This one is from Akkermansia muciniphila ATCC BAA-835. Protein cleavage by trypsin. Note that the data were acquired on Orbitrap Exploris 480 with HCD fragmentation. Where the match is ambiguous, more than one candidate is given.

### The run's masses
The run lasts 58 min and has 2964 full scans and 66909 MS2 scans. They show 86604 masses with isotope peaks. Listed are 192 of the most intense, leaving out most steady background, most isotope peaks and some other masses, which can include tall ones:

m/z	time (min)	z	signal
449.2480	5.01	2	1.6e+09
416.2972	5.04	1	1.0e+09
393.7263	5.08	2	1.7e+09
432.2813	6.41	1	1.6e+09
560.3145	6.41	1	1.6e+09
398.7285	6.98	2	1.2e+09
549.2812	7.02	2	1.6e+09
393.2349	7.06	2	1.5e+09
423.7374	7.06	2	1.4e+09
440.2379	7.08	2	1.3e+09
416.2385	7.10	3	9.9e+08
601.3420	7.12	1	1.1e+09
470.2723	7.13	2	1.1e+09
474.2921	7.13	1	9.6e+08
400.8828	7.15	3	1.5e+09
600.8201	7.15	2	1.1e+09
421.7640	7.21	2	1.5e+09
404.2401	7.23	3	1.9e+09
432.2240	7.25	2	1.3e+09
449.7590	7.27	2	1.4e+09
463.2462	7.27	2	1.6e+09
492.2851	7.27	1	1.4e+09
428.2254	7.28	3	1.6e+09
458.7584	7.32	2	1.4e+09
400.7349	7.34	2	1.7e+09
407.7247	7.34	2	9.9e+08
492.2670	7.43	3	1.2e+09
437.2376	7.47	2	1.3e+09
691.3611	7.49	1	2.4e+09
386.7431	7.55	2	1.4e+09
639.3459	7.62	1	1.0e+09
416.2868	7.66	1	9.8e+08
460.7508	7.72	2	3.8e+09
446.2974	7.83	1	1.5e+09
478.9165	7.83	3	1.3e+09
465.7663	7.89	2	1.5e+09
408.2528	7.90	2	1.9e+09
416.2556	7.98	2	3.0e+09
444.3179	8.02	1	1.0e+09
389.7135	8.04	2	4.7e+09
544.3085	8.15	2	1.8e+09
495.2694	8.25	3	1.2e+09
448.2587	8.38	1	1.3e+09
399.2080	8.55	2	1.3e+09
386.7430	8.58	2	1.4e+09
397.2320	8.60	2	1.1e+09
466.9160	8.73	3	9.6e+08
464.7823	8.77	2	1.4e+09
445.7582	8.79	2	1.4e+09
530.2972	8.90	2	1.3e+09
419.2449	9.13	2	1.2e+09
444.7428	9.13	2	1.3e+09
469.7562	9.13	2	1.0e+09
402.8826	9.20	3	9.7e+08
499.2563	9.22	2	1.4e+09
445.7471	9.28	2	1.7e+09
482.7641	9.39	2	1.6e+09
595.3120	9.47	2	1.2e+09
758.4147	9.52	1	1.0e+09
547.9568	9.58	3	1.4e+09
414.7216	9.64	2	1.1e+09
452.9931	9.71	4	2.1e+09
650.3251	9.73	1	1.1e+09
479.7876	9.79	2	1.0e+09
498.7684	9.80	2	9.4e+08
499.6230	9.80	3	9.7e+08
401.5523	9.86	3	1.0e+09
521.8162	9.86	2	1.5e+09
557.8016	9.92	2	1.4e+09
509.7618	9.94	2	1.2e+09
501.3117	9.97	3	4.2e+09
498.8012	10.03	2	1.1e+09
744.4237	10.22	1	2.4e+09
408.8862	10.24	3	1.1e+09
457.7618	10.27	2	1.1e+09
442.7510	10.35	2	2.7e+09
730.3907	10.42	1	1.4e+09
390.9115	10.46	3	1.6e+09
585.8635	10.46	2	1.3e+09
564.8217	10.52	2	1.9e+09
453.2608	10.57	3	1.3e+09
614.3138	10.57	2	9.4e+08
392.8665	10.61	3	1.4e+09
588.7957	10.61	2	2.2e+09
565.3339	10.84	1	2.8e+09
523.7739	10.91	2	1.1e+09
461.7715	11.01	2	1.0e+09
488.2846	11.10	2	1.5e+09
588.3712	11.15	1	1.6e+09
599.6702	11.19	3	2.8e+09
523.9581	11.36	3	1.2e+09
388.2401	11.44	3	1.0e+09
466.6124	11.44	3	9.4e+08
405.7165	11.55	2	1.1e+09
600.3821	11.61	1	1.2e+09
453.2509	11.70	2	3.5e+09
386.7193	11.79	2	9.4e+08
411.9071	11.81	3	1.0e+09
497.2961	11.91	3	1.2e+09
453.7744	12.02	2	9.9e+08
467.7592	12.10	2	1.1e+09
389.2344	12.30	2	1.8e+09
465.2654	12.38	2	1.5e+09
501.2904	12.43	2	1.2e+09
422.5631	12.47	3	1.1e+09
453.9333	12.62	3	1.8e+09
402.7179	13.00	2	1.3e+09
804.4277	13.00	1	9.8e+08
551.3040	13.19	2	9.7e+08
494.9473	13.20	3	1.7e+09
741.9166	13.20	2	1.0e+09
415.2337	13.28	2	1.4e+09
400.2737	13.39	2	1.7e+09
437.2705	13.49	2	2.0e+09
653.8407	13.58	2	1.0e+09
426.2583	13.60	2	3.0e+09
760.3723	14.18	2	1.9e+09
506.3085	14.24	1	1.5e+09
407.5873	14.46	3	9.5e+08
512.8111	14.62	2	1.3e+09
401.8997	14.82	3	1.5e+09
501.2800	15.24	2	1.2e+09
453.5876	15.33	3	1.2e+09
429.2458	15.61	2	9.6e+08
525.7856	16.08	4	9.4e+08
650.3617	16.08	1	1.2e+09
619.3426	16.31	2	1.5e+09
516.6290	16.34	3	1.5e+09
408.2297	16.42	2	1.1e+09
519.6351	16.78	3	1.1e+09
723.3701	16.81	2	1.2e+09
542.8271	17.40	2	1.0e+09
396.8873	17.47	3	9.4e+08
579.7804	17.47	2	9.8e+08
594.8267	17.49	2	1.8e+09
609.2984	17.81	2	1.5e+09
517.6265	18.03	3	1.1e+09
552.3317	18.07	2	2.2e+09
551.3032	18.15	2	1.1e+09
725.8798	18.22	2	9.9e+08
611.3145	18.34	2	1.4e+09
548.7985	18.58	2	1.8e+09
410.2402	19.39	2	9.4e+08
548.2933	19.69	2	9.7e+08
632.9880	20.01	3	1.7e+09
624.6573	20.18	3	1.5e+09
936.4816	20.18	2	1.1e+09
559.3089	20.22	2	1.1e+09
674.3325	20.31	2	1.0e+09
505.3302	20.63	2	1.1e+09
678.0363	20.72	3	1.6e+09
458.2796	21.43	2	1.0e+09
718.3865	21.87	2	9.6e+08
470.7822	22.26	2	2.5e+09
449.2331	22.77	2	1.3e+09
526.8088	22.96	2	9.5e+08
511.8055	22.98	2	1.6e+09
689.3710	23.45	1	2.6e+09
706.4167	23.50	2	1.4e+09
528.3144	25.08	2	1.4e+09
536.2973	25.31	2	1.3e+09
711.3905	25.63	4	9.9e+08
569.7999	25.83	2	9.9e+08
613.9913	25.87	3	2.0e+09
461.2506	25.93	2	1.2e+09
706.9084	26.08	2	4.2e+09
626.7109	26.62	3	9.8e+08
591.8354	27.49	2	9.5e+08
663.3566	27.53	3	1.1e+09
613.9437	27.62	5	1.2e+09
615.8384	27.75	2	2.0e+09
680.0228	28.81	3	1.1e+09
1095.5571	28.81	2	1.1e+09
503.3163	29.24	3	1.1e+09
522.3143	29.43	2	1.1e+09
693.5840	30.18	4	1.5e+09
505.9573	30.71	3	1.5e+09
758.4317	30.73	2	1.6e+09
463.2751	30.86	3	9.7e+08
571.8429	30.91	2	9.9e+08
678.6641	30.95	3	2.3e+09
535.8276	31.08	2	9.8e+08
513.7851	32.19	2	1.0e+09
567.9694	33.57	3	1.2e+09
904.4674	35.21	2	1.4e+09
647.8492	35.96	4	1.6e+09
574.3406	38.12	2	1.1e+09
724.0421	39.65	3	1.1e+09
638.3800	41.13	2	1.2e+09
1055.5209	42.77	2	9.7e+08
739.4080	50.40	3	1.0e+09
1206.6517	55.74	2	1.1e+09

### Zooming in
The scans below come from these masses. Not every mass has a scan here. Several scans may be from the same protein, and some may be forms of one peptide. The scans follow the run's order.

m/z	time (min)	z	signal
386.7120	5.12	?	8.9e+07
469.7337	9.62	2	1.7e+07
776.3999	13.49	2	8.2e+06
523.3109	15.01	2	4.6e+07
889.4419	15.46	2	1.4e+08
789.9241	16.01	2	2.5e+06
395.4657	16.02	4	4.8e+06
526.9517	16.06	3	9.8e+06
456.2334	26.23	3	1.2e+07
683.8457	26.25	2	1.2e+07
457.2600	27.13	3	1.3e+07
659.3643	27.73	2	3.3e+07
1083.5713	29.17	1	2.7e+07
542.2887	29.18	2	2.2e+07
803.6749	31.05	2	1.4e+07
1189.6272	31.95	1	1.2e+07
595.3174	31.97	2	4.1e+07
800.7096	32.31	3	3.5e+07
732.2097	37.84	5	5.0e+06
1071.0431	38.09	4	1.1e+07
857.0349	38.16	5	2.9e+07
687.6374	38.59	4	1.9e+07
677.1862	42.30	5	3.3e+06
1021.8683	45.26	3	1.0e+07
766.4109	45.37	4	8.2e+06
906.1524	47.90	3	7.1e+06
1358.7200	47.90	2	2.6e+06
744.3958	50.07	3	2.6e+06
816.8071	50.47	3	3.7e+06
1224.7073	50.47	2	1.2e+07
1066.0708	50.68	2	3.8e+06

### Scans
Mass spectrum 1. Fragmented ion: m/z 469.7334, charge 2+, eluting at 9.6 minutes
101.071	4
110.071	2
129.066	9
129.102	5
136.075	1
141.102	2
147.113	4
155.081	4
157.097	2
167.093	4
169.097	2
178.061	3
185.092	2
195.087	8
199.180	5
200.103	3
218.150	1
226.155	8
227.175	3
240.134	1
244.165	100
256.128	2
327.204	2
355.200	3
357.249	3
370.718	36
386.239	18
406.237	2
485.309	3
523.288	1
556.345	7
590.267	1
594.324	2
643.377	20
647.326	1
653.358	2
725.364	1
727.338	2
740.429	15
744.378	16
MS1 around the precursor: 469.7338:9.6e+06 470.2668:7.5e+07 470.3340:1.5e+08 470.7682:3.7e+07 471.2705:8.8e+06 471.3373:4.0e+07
Sequence: GHPSAQWR
Confidence in the match: 0.90
Fragment ions: imm. Q (101.07), imm. H (110.07), a2 (167.09), b2 (195.09), y5 (647.33), y6-NH3 (727.34), y6 (744.38)
Likely co-fragmented peptide: GAAPSAVPAAK (2+), giving b2 (129.07), y1 (147.11), b3 (200.10), y2 (218.15), y4 (386.24), y5 (485.31), y6 (556.35), y7 (643.38), y8 (740.43)

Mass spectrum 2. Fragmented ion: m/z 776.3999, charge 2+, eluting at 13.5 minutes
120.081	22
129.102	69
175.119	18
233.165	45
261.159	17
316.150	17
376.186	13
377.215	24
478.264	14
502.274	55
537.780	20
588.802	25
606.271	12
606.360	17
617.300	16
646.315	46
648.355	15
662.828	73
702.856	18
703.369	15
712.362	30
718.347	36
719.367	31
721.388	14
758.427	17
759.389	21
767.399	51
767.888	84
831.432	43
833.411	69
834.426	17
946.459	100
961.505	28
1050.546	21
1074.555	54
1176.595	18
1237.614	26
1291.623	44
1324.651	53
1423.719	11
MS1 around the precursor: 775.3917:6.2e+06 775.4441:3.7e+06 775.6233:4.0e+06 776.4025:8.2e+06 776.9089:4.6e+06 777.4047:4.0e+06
Sequence: FIDTNKNLNDTTR
Confidence in the match: 0.90
Fragment ions: imm. F (120.08), y1 (175.12), a2 (233.17), b2 (261.16), b3 (376.19), y3 (377.22), y10^2+ (588.80), y11^2+ (646.32), y12^2+ (702.86), b6 (719.37), b7 (833.41), y8 (961.51), y10 (1176.60), y11 (1291.62)

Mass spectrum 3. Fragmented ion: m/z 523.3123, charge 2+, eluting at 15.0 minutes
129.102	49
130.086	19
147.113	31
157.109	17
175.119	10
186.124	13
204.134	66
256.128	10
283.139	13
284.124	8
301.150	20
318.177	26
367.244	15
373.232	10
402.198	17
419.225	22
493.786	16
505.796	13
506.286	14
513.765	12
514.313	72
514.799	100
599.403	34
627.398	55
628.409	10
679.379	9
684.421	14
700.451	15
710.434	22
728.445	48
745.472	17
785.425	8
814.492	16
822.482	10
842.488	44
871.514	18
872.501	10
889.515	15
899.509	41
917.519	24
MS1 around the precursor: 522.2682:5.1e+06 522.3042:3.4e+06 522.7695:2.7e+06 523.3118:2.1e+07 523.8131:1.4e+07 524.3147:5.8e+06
Sequence: RPIFITNGK
Confidence in the match: 0.99
Fragment ions: y1-H2O (129.10), y1-NH3 (130.09), y1 (147.11), y2-H2O (186.12), y2 (204.13), y3-NH3 (301.15), y3 (318.18), b3 (367.24), y4-NH3 (402.20), y4 (419.23), b4 (514.31), precursor-NH3^2+ (514.80), a5 (599.40), b5 (627.40), y6 (679.38), a6 (700.45), b6-H2O (710.43), b6 (728.45), a7 (814.49), b7 (842.49), a8 (871.51), y8 (889.52), b8 (899.51)

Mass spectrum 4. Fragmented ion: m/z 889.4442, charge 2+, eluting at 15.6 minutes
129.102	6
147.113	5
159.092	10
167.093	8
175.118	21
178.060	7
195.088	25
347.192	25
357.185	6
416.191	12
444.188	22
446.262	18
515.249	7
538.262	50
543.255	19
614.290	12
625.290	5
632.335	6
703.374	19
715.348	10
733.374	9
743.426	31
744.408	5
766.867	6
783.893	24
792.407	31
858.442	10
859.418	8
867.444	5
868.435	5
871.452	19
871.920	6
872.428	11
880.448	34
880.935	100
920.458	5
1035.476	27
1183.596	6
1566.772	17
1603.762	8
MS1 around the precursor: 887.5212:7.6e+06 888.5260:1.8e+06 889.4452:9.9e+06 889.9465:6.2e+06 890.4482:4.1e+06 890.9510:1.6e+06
Sequence: GHPSAQWRDNALAQAR
Confidence in the match: 0.90
Fragment ions: imm. W (159.09), a2 (167.09), y1 (175.12), b2 (195.09), y3-NH3 (357.19), y7 (743.43), b14^2+ (766.87), y14-NH3^2+ (783.89), y14^2+ (792.41), y8 (858.44), precursor-H2O^2+ (880.45), precursor-NH3^2+ (880.94), b8 (920.46), b9 (1035.48), y10-NH3 (1183.60), y14-NH3 (1566.77), b15 (1603.76)

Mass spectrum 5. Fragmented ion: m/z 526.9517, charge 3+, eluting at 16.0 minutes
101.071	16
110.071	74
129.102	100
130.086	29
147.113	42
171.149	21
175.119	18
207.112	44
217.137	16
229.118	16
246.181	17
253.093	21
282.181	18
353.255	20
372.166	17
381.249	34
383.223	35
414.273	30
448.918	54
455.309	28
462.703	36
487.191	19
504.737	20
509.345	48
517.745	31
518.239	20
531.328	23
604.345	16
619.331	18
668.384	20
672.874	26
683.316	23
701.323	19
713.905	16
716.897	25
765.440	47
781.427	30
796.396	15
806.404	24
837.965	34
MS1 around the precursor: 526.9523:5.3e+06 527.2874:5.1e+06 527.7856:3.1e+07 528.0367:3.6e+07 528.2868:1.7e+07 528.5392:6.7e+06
Sequence: SFHDLTLPHANAKK
Confidence in the match: 0.99
Fragment ions: imm. H (110.07), y1-H2O (129.10), y1-NH3 (130.09), y1 (147.11), a2 (207.11), b3 (372.17), y7^2+ (383.22), y12^3+ (448.92), b4 (487.19), y5 (531.33), y11^2+ (604.35), internal PHANAK (619.33), y6 (668.38), y12^2+ (672.87), b6-H2O (683.32), b6 (701.32), y7 (765.44), b7-H2O (796.40)

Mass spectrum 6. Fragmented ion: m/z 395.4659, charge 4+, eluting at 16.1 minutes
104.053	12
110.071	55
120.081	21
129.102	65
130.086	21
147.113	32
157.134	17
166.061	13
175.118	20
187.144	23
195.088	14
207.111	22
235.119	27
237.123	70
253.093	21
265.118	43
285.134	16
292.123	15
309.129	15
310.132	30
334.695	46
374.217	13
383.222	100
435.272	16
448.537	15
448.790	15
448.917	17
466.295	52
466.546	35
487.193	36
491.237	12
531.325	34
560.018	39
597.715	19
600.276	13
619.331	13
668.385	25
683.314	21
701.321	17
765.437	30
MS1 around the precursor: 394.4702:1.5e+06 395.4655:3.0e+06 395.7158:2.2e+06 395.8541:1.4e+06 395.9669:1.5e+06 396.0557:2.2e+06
The same neutral mass as scan 5, at another charge and at about the same time. Shared peaks include scan 5's b4, b6, y1, y5, y6, y7, y7^2+ and y12^3+.
Sequence: SFHDLTLPHANAKK
Confidence in the match: 0.99
Fragment ions: imm. H (110.07), imm. F (120.08), y1-H2O (129.10), y1-NH3 (130.09), y1 (147.11), a2 (207.11), internal PH (235.12), internal HD (253.09), internal FH (285.13), y6^2+ (334.70), y7^2+ (383.22), y12^3+ (448.92), b4 (487.19), internal PHANA (491.24), y5 (531.33), b5 (600.28), internal PHANAK (619.33), y6 (668.39), b6-H2O (683.31), b6 (701.32), y7 (765.44)

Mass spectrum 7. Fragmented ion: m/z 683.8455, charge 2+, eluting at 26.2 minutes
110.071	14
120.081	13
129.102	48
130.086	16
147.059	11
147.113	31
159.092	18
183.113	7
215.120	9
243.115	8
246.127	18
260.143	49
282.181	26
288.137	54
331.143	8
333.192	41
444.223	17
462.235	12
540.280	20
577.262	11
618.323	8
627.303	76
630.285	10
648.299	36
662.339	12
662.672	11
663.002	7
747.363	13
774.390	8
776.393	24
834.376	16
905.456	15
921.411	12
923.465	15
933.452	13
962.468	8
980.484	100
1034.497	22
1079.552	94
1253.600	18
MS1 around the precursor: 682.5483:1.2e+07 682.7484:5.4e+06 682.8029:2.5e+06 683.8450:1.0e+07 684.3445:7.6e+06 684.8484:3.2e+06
Sequence: IC[Propionamide]VGFKADEWK
Confidence in the match: 0.90
Fragment ions: imm. F (120.08), y1-H2O (129.10), y1-NH3 (130.09), y1 (147.11), imm. W (159.09), a2 (260.14), b2 (288.14), internal C[Propionamide]VG (331.14), y2 (333.19), b4 (444.22), y3 (462.24), y9^2+ (540.28), y4 (577.26), y10^2+ (627.30), y5-H2O (630.29), y5 (648.30), y6 (776.39), b8 (905.46), y7 (923.47), y8-H2O (962.47), y8 (980.48), b9 (1034.50), y9 (1079.55), y10 (1253.60)

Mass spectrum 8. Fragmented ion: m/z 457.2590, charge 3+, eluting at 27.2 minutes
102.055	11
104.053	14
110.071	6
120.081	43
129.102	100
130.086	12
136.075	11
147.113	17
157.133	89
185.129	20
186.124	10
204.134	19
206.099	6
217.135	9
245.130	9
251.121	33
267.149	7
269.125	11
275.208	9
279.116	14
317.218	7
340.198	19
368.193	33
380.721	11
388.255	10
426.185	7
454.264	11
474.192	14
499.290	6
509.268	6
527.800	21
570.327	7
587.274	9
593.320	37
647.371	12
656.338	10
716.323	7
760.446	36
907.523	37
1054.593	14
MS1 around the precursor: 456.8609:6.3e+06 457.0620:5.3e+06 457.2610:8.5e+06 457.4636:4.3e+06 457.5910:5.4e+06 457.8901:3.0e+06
Sequence: AIMFFLDKEKK
Confidence in the match: 0.99
Fragment ions: imm. E (102.06), imm. M (104.05), imm. F (120.08), y1-H2O (129.10), y1-NH3 (130.09), y1 (147.11), a2 (157.13), b2 (185.13), internal IM-CO (217.14), internal IM (245.13), internal MF-CO (251.12), y2 (275.21), internal MF (279.12), internal MFF (426.19), y7^2+ (454.26), y8^2+ (527.80), y9^2+ (593.32), y5 (647.37), y7 (907.52), y8 (1054.59)

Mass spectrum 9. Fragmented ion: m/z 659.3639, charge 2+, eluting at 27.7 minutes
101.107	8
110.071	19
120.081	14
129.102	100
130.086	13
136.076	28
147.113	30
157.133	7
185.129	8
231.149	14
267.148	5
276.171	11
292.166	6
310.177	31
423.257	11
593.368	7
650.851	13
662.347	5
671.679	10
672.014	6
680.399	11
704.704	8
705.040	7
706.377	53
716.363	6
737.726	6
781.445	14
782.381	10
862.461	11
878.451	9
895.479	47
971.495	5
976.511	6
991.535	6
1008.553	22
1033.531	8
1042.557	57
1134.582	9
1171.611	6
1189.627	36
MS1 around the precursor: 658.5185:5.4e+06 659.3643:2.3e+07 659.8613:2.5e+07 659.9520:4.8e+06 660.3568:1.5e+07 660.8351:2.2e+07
Sequence: KFFNTSGLLYK
Confidence in the match: 0.99
Fragment ions: a1 (101.11), imm. F (120.08), y1-H2O (129.10), y1-NH3 (130.09), imm. Y (136.08), y1 (147.11), b2 (276.17), y2-H2O (292.17), y2 (310.18), y3 (423.26), y5 (593.37), precursor-NH3^2+ (650.85), y6 (680.40), y7 (781.45), b7 (782.38), b9-NH3 (991.54), b9 (1008.55), y9 (1042.56), b10 (1171.61), y10 (1189.63)

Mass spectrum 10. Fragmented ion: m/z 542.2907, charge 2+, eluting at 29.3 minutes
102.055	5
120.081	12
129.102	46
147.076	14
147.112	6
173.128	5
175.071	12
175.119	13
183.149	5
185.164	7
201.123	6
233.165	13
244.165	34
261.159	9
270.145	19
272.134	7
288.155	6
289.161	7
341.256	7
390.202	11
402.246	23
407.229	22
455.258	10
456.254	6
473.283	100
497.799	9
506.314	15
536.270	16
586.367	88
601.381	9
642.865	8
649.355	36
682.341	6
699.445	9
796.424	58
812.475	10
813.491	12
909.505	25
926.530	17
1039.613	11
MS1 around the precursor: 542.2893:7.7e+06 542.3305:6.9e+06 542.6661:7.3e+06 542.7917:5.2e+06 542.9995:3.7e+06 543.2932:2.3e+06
Sequence: SSLFIEYPK
Confidence in the match: 0.99
Fragment ions: imm. E (102.06), imm. F (120.08), y1-H2O (129.10), a2 (147.08), y1 (147.11), b2 (175.07), y2 (244.17), b3-H2O (270.15), b3 (288.16), y3-NH3 (390.20), y3 (407.23), y7^2+ (455.26), y4 (536.27), y5 (649.36), y6 (796.42), y7 (909.51)
Likely co-fragmented peptide: KVIKDLDNLLALNR (3+), giving y1 (175.12), y2 (289.16), b3 (341.26), y3 (402.25), y4 (473.28), y5 (586.37), y7 (813.49), b8 (926.53), b9 (1039.61)

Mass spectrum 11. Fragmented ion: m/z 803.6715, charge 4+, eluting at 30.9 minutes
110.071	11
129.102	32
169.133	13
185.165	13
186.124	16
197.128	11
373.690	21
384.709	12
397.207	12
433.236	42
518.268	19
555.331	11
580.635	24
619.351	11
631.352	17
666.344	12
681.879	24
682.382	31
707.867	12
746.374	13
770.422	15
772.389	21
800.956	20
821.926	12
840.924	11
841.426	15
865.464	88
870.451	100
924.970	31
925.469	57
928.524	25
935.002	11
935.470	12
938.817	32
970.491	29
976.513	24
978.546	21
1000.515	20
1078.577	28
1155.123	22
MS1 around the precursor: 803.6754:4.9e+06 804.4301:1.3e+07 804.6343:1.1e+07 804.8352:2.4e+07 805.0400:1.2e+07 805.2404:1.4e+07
Sequence: unknown

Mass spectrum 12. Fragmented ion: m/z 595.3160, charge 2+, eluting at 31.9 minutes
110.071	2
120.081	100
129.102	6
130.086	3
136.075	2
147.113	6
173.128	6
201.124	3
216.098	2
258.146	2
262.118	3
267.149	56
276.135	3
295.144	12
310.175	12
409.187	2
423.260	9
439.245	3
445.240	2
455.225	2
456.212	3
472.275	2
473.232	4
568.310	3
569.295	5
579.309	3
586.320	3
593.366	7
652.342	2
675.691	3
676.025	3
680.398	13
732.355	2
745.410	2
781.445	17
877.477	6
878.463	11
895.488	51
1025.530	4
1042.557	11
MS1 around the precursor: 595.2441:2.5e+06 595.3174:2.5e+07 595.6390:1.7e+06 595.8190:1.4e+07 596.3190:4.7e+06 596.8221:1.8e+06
Against scan 9, the neutral mass is about 128.10 Da lighter. The peaks in common include scan 9's y1, y2, y3, y5, y6, y7 and y9.
Sequence: FFNTSGLLYK
Confidence in the match: 0.99
Fragment ions: imm. F (120.08), y1-H2O (129.10), y1-NH3 (130.09), imm. Y (136.08), y1 (147.11), internal NT (216.10), internal SGL (258.15), internal FN (262.12), a2 (267.15), b2 (295.14), y2 (310.18), b3 (409.19), y3 (423.26), y8-H2O^2+ (439.25), y5 (593.37), y6 (680.40), y7 (781.45), y8-H2O (877.48), y8-NH3 (878.46), y8 (895.49), y9-NH3 (1025.53), y9 (1042.56)

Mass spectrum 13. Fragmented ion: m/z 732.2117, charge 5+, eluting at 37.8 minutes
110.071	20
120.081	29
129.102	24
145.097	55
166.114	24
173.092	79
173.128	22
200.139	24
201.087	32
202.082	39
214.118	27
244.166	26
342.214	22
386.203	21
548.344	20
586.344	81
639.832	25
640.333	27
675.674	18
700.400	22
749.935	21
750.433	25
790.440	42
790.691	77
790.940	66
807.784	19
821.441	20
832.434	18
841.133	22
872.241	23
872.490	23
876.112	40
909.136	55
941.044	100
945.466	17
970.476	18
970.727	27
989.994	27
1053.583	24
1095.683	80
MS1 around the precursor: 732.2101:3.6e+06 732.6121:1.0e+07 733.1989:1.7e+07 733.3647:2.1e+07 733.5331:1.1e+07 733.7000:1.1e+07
Sequence: TAVNIPEGKNLVGAFHQPSVVVIDPTTLVTLDRR
Confidence in the match: 0.90
Fragment ions: imm. H (110.07), imm. F (120.08), a2 (145.10), y2^2+ (166.11), b2 (173.09), internal VN (214.12), a3 (244.17), b4 (386.20), y10^2+ (586.34), y12^2+ (700.40), y13^2+ (749.94), y13^2+ M+1 (750.43), y22^3+ (807.78), y17^2+ (941.04), y29^3+ (1053.58)

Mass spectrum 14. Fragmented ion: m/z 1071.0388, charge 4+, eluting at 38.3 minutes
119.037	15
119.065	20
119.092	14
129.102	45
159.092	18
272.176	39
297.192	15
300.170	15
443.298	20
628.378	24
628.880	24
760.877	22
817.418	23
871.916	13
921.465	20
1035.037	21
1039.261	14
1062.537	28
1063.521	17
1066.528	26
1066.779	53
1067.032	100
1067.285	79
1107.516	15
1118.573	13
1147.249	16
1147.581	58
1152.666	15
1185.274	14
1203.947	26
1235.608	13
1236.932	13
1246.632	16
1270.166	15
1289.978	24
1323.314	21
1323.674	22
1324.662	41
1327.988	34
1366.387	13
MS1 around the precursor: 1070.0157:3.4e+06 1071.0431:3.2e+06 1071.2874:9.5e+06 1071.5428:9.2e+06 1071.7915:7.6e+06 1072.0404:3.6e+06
Sequence: WLDEQGISYEDRHIVEQNPTAEELRSWIEGSGLPAKK
Confidence in the match: 0.60
Fragment ions: y1-H2O (129.10), imm. W (159.09), a2 (272.18), internal PAK (297.19), b2 (300.17), y4 (443.30), b14^2+ (871.92), precursor-H2O^4+ (1066.53), precursor-NH3^4+ (1066.78), precursor-NH3^4+ M+1 (1067.03), precursor-NH3^4+ M+2 (1067.29), y30^3+ (1147.25), y21-NH3^2+ (1147.58), y32^3+ (1203.95), y33^3+ (1246.63), y23^2+ (1270.17), y35^3+ (1327.99)

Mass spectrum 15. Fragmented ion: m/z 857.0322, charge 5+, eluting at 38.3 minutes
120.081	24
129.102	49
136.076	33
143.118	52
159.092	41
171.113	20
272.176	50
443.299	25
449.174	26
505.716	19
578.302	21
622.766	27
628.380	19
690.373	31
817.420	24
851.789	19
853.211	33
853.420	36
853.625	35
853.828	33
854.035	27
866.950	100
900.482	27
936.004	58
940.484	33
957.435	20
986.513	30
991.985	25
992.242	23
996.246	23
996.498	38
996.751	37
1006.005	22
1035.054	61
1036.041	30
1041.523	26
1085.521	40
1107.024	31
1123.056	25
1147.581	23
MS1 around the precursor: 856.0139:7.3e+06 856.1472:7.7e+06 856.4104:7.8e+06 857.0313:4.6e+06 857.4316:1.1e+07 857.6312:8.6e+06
Sequence: WLDEQGISYEDRHIVEQNPTAEELRSWIEGSGLPAKK
Confidence in the match: 0.60
Fragment ions: y1-H2O (129.10), imm. Y (136.08), imm. W (159.09), a2 (272.18), y4 (443.30), y19^3+ (690.37), precursor-H2O^5+ (853.42), precursor-NH3^5+ (853.63), precursor-NH3^5+ M+1 (853.83), precursor-NH3^5+ M+2 (854.04), y16^2+ (900.48), y17^2+ (936.00), y18^2+ (986.51), y19^2+ (1035.05), b18^2+ (1107.02), y21-NH3^2+ (1147.58)

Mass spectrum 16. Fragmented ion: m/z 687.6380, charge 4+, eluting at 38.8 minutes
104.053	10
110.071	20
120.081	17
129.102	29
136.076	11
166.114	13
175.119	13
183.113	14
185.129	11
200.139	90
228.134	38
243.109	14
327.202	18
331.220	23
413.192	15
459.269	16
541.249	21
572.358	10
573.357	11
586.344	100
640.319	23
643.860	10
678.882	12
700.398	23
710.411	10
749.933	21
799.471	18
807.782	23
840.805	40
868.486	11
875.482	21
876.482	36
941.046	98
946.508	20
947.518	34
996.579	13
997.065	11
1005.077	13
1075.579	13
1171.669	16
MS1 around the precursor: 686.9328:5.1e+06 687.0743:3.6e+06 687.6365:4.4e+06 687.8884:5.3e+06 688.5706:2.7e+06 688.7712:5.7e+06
Compared with scan 13, the neutral mass is about 909.50 Da lighter. Shared peaks include that scan's y2^2+, y10^2+, y12^2+, y13^2+, y17^2+ and y22^3+.
Sequence: NLVGAFHQPSVVVIDPTTLVTLDRR
Confidence in the match: 0.90
Fragment ions: imm. H (110.07), imm. F (120.08), y2^2+ (166.11), y1 (175.12), a2 (200.14), b2 (228.13), b3 (327.20), y2 (331.22), internal FHQ (413.19), y10^2+ (586.34), y11^2+ (643.86), y12^2+ (700.40), y13^2+ (749.93), y14^2+ (799.47), y22^3+ (807.78), y23^3+ (840.81), y17^2+ (941.05), y18^2+ (1005.08), y10 (1171.67)

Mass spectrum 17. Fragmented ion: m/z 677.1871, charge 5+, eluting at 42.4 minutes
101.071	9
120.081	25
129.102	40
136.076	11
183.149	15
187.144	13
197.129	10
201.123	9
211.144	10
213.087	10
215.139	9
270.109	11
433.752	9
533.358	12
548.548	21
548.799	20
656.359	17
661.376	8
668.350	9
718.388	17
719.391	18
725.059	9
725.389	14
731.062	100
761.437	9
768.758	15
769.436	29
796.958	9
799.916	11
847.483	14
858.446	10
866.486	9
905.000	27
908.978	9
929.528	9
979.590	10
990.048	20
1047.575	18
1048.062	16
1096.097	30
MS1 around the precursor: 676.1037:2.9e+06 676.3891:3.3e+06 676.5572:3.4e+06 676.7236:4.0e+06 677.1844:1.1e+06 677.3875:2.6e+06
Sequence: TLQALELPLVLPDGIDTATVLQKTASDKKFR
Confidence in the match: 0.90
Fragment ions: imm. Q (101.07), imm. F (120.08), internal LP-CO (183.15), a2 (187.14), b2-H2O (197.13), internal TV (201.12), internal LP (211.14), internal PD (213.09), b2 (215.14), internal PDG (270.11), b6 (656.36), y11^2+ (661.38), y20^3+ (731.06), y13^2+ (761.44), y21^3+ (768.76), b7 (769.44), y14^2+ (796.96), y15^2+ (847.48), b8 (866.49), y16^2+ (905.00), b9 (979.59), y18^2+ (990.05), y19^2+ (1047.58), y20^2+ (1096.10)

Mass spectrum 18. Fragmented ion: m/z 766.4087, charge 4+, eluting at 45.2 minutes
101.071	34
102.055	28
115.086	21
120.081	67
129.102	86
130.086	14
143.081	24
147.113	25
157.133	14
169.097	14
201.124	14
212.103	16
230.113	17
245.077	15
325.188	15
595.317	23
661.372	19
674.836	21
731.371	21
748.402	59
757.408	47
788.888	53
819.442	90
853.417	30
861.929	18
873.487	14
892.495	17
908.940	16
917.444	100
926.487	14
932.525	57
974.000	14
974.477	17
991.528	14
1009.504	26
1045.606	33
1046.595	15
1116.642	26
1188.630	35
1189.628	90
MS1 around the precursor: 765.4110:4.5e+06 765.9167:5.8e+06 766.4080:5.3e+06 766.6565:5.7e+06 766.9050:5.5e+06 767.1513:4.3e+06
Sequence: SMKLKDQLADMSLDEQIALLASNGMLVK
Confidence in the match: 0.90
Fragment ions: imm. Q (101.07), imm. E (102.06), y1-H2O (129.10), y1-NH3 (130.09), y1 (147.11), internal SL (201.12), internal DE (245.08), y6 (661.37), b12^2+ (674.84), b13^2+ (731.37), y7 (748.40), b14^2+ (788.89), y8 (819.44), b15^2+ (853.42), y17-H2O^2+ (892.50), b16-NH3^2+ (908.94), b16^2+ (917.44), y9 (932.53), b17^2+ (974.00), b18^2+ (1009.50), y10 (1045.61), y11 (1116.64)

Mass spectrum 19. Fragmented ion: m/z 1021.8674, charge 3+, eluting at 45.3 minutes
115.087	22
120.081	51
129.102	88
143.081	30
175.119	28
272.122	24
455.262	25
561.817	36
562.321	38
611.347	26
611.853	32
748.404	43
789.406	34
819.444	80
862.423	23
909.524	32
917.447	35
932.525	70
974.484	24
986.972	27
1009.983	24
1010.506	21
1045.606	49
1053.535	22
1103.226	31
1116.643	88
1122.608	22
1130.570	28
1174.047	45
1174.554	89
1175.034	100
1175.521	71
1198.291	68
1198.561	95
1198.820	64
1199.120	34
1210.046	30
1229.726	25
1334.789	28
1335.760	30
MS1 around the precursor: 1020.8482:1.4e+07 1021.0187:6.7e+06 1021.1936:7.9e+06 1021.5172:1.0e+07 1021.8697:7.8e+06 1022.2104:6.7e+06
Sequence: SMKLKDQLADMSLDEQ[Deamidated]IALLASNGMLVK
Confidence in the match: 0.45
Other possibilities: SMKLKDQLADMSLDEQIALLASNGMLVK at M+1 (0.30); SMKLKDQ[Deamidated]LADMSLDEQIALLASNGMLVK (0.15)
The extra dalton could be deamidation or an isotope peak.
Fragment ions under the best match: y1-H2O (129.10), y7 (748.40), y8 (819.44), y9 (932.53), b17^2+ (974.48), b18^2+ (1009.98), y10 (1045.61), y11 (1116.64), b10 (1130.57), y12 (1229.73)

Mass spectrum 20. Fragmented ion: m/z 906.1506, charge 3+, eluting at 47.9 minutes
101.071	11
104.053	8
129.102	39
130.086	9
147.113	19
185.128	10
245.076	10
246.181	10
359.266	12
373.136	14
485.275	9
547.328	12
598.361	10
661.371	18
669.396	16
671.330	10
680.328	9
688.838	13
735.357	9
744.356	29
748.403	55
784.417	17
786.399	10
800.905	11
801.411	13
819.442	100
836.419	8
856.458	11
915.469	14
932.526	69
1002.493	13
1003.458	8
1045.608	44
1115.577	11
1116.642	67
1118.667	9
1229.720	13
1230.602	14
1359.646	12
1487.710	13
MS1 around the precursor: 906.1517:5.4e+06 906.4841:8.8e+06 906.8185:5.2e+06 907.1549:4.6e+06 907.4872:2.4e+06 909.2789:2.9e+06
Compared with scan 18, this peptide measures about 346.18 Da lighter. Recurring here: scan 18's y1, y6, y7, y8, y9, y10 and y11. Moved by the same mass, divided by the ion's charge: that scan's b15^2+ to 680.33 (b12^2+ here), b16^2+ to 744.36 (b13^2+ here), b17^2+ to 800.91 (b14^2+ here), b18^2+ to 836.42 (b15^2+ here).
Sequence: LKDQLADMSLDEQIALLASNGMLVK
Confidence in the match: 0.99
Fragment ions: imm. Q (101.07), imm. M (104.05), y1-H2O (129.10), y1-NH3 (130.09), y1 (147.11), internal LA (185.13), internal DE (245.08), y2 (246.18), y3 (359.27), internal DEQ (373.14), b4 (485.28), y5 (547.33), b5 (598.36), y6 (661.37), b6 (669.40), b12-H2O^2+ (671.33), b12^2+ (680.33), b13-H2O^2+ (735.36), b13^2+ (744.36), y7 (748.40), b7 (784.42), b14^2+ (800.91), b14^2+ M+1 (801.41), y8 (819.44), b15^2+ (836.42), b8 (915.47), y9 (932.53), b9 (1002.49), y10 (1045.61), b10 (1115.58), y11 (1116.64), y12 (1229.72), b11 (1230.60), b12 (1359.65), b13 (1487.71)

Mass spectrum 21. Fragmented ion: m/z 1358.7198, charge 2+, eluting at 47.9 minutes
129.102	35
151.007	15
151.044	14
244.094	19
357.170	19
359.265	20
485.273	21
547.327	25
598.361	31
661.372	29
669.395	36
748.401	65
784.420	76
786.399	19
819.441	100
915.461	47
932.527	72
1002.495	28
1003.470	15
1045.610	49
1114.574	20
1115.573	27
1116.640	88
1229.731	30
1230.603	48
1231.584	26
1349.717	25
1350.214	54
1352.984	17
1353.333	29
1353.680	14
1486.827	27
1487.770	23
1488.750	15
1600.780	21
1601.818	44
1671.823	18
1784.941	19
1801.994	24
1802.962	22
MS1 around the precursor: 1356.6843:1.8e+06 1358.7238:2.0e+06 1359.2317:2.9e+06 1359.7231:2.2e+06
Same neutral mass as scan 20, at another charge and at about the same time. Recurring here: scan 20's y5, y6, y7, y8, y9, y10, y11 and y12.
Sequence: LKDQLADMSLDEQIALLASNGMLVK
Confidence in the match: 0.99
Fragment ions: y1-H2O (129.10), internal DQ (244.09), y3 (359.27), b4 (485.27), y5 (547.33), b5 (598.36), y6 (661.37), b6 (669.40), y7 (748.40), b7 (784.42), y8 (819.44), b8 (915.46), y9 (932.53), b9 (1002.50), y10 (1045.61), b10 (1115.57), y11 (1116.64), y12 (1229.73), b11 (1230.60), precursor-H2O^2+ (1349.72), precursor-NH3^2+ (1350.21), y14 (1486.83), b14 (1600.78), b15 (1671.82), y17 (1801.99)

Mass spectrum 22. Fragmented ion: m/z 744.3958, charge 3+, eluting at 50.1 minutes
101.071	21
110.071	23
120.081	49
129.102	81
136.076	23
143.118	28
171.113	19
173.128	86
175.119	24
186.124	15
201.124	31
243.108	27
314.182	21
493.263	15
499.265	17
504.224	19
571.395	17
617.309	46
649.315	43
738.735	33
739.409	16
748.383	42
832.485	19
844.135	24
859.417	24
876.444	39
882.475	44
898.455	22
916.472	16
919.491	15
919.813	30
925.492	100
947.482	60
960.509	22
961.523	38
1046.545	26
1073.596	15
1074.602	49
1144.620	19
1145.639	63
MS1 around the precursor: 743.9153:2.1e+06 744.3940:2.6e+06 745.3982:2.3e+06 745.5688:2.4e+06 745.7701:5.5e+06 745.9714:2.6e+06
Sequence: GIPFMQIPTTVVAQVDSSVGGK
Confidence in the match: 0.90
Fragment ions: imm. Q (101.07), imm. F (120.08), y1-H2O (129.10), a2 (143.12), b2 (171.11), y2-H2O (186.12), internal PFMQ (504.22), internal PFMQI (617.31), y7 (649.32), y8 (748.38), y9-NH3 (859.42), y9 (876.44), y10 (947.48), y11 (1046.55)

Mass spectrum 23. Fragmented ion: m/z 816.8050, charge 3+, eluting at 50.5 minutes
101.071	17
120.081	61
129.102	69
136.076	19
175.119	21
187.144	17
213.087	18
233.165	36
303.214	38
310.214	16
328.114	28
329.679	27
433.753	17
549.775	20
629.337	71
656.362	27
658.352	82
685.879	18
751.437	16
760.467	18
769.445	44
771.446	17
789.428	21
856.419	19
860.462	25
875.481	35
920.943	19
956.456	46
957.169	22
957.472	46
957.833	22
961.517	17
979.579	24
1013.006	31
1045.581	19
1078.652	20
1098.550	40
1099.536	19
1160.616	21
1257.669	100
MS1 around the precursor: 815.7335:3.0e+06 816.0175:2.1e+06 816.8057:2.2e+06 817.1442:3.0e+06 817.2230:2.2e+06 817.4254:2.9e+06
Against scan 17, the neutral mass is about 933.51 Da lighter. Recurring here: scan 17's b6, b7 and b9. Moved by the same mass, divided by the ion's charge: that scan's y20^2+ to 629.34 (y12^2+ here).
Sequence: TLQALELPLVLPDGIDTATVLQK
Confidence in the match: 0.90
Fragment ions: imm. Q (101.07), y1-H2O (129.10), a2 (187.14), internal PLV (310.21), y12^2+ (629.34), b6 (656.36), y13^2+ (685.88), b7-H2O (751.44), b7 (769.45), y8 (875.48), b9 (979.58), y10 (1045.58), b10 (1078.65), y11 (1160.62), y12 (1257.67)

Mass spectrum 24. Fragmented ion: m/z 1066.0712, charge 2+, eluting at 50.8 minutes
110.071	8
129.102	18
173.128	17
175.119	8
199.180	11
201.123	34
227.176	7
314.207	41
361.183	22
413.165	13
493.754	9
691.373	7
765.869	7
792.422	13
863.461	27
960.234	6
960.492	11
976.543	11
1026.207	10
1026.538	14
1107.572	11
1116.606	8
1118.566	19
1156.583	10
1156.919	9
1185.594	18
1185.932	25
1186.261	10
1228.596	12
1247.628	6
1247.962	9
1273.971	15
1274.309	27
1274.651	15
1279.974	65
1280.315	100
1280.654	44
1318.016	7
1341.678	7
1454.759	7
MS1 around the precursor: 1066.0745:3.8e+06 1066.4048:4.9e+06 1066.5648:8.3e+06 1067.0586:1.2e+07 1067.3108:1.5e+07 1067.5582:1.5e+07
Sequence: none found

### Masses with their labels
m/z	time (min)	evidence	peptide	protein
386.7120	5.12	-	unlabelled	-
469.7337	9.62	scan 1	GHPSAQWR	thiC
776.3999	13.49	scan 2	FIDTNKNLNDTTR	Uncharacterized protein (B2UPT3)
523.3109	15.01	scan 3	RPIFITNGK	Arsenate reductase and related (B2UMD1)
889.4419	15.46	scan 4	GHPSAQWRDNALAQAR	thiC
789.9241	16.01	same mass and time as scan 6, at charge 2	SFHDLTLPHANAKK	thiC
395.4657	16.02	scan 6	SFHDLTLPHANAKK	thiC
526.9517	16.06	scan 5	SFHDLTLPHANAKK	thiC
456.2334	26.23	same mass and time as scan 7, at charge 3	IC[Propionamide]VGFKADEWK	Arsenate reductase and related (B2UMD1)
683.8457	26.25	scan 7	IC[Propionamide]VGFKADEWK	Arsenate reductase and related (B2UMD1)
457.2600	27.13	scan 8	AIMFFLDKEKK	Uncharacterized protein (B2UPT3)
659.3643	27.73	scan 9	KFFNTSGLLYK	Arsenate reductase and related (B2UMD1)
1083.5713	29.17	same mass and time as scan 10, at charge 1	SSLFIEYPK	Arsenate reductase and related (B2UMD1)
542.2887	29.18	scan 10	SSLFIEYPK	Arsenate reductase and related (B2UMD1)
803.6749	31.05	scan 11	unlabelled	-
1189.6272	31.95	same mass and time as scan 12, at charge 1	FFNTSGLLYK	Arsenate reductase and related (B2UMD1)
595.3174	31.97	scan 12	FFNTSGLLYK	Arsenate reductase and related (B2UMD1)
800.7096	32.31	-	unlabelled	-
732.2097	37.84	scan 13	TAVNIPEGKNLVGAFHQPSVVVIDPTTLVTLDRR	aroB
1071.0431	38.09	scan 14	WLDEQGISYEDRHIVEQNPTAEELRSWIEGSGLPAKK (uncertain)	Arsenate reductase and related (B2UMD1), if the peptide is right
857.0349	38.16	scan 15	WLDEQGISYEDRHIVEQNPTAEELRSWIEGSGLPAKK (uncertain)	Arsenate reductase and related (B2UMD1), if the peptide is right
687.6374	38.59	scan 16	NLVGAFHQPSVVVIDPTTLVTLDRR	aroB
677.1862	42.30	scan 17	TLQALELPLVLPDGIDTATVLQKTASDKKFR	aroB
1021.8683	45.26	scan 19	SMKLKDQLADMSLDEQ[Deamidated]IALLASNGMLVK (uncertain)	Arsenate reductase and related (B2UMD1)
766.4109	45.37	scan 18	SMKLKDQLADMSLDEQIALLASNGMLVK	Arsenate reductase and related (B2UMD1)
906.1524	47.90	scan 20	LKDQLADMSLDEQIALLASNGMLVK	Arsenate reductase and related (B2UMD1)
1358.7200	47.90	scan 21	LKDQLADMSLDEQIALLASNGMLVK	Arsenate reductase and related (B2UMD1)
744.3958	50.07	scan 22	GIPFMQIPTTVVAQVDSSVGGK	aroB
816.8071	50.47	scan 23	TLQALELPLVLPDGIDTATVLQK	aroB
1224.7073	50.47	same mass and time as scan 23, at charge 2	TLQALELPLVLPDGIDTATVLQK	aroB
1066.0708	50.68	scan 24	unlabelled	-

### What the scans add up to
- Scans 1, 4, 5 and 6: 3 peptides of Phosphomethylpyrimidine synthase (thiC, B2UN46). These scans cover residues 533-548 and 568-581 of its 607 residues.
- Scans 2 and 8: 2 peptides of Uncharacterized protein (Amuc_2153, B2UPT3). These scans cover residues 44-56 and 165-175 of its 266 residues.
- Scans 3, 7, 9, 10, 12, 18, 19, 20 and 21: 7 peptides of Arsenate reductase and related (Amuc_0237, B2UMD1). These scans cover residues 2-10 and 56-114 of its 119 residues. Scans 14 and 15 may belong here too.
- Scans 13, 16, 17, 22 and 23: 5 peptides of 3-dehydroquinate synthase (aroB, B2URF8). These scans cover residues 122-177 and 302-332 of its 370 residues.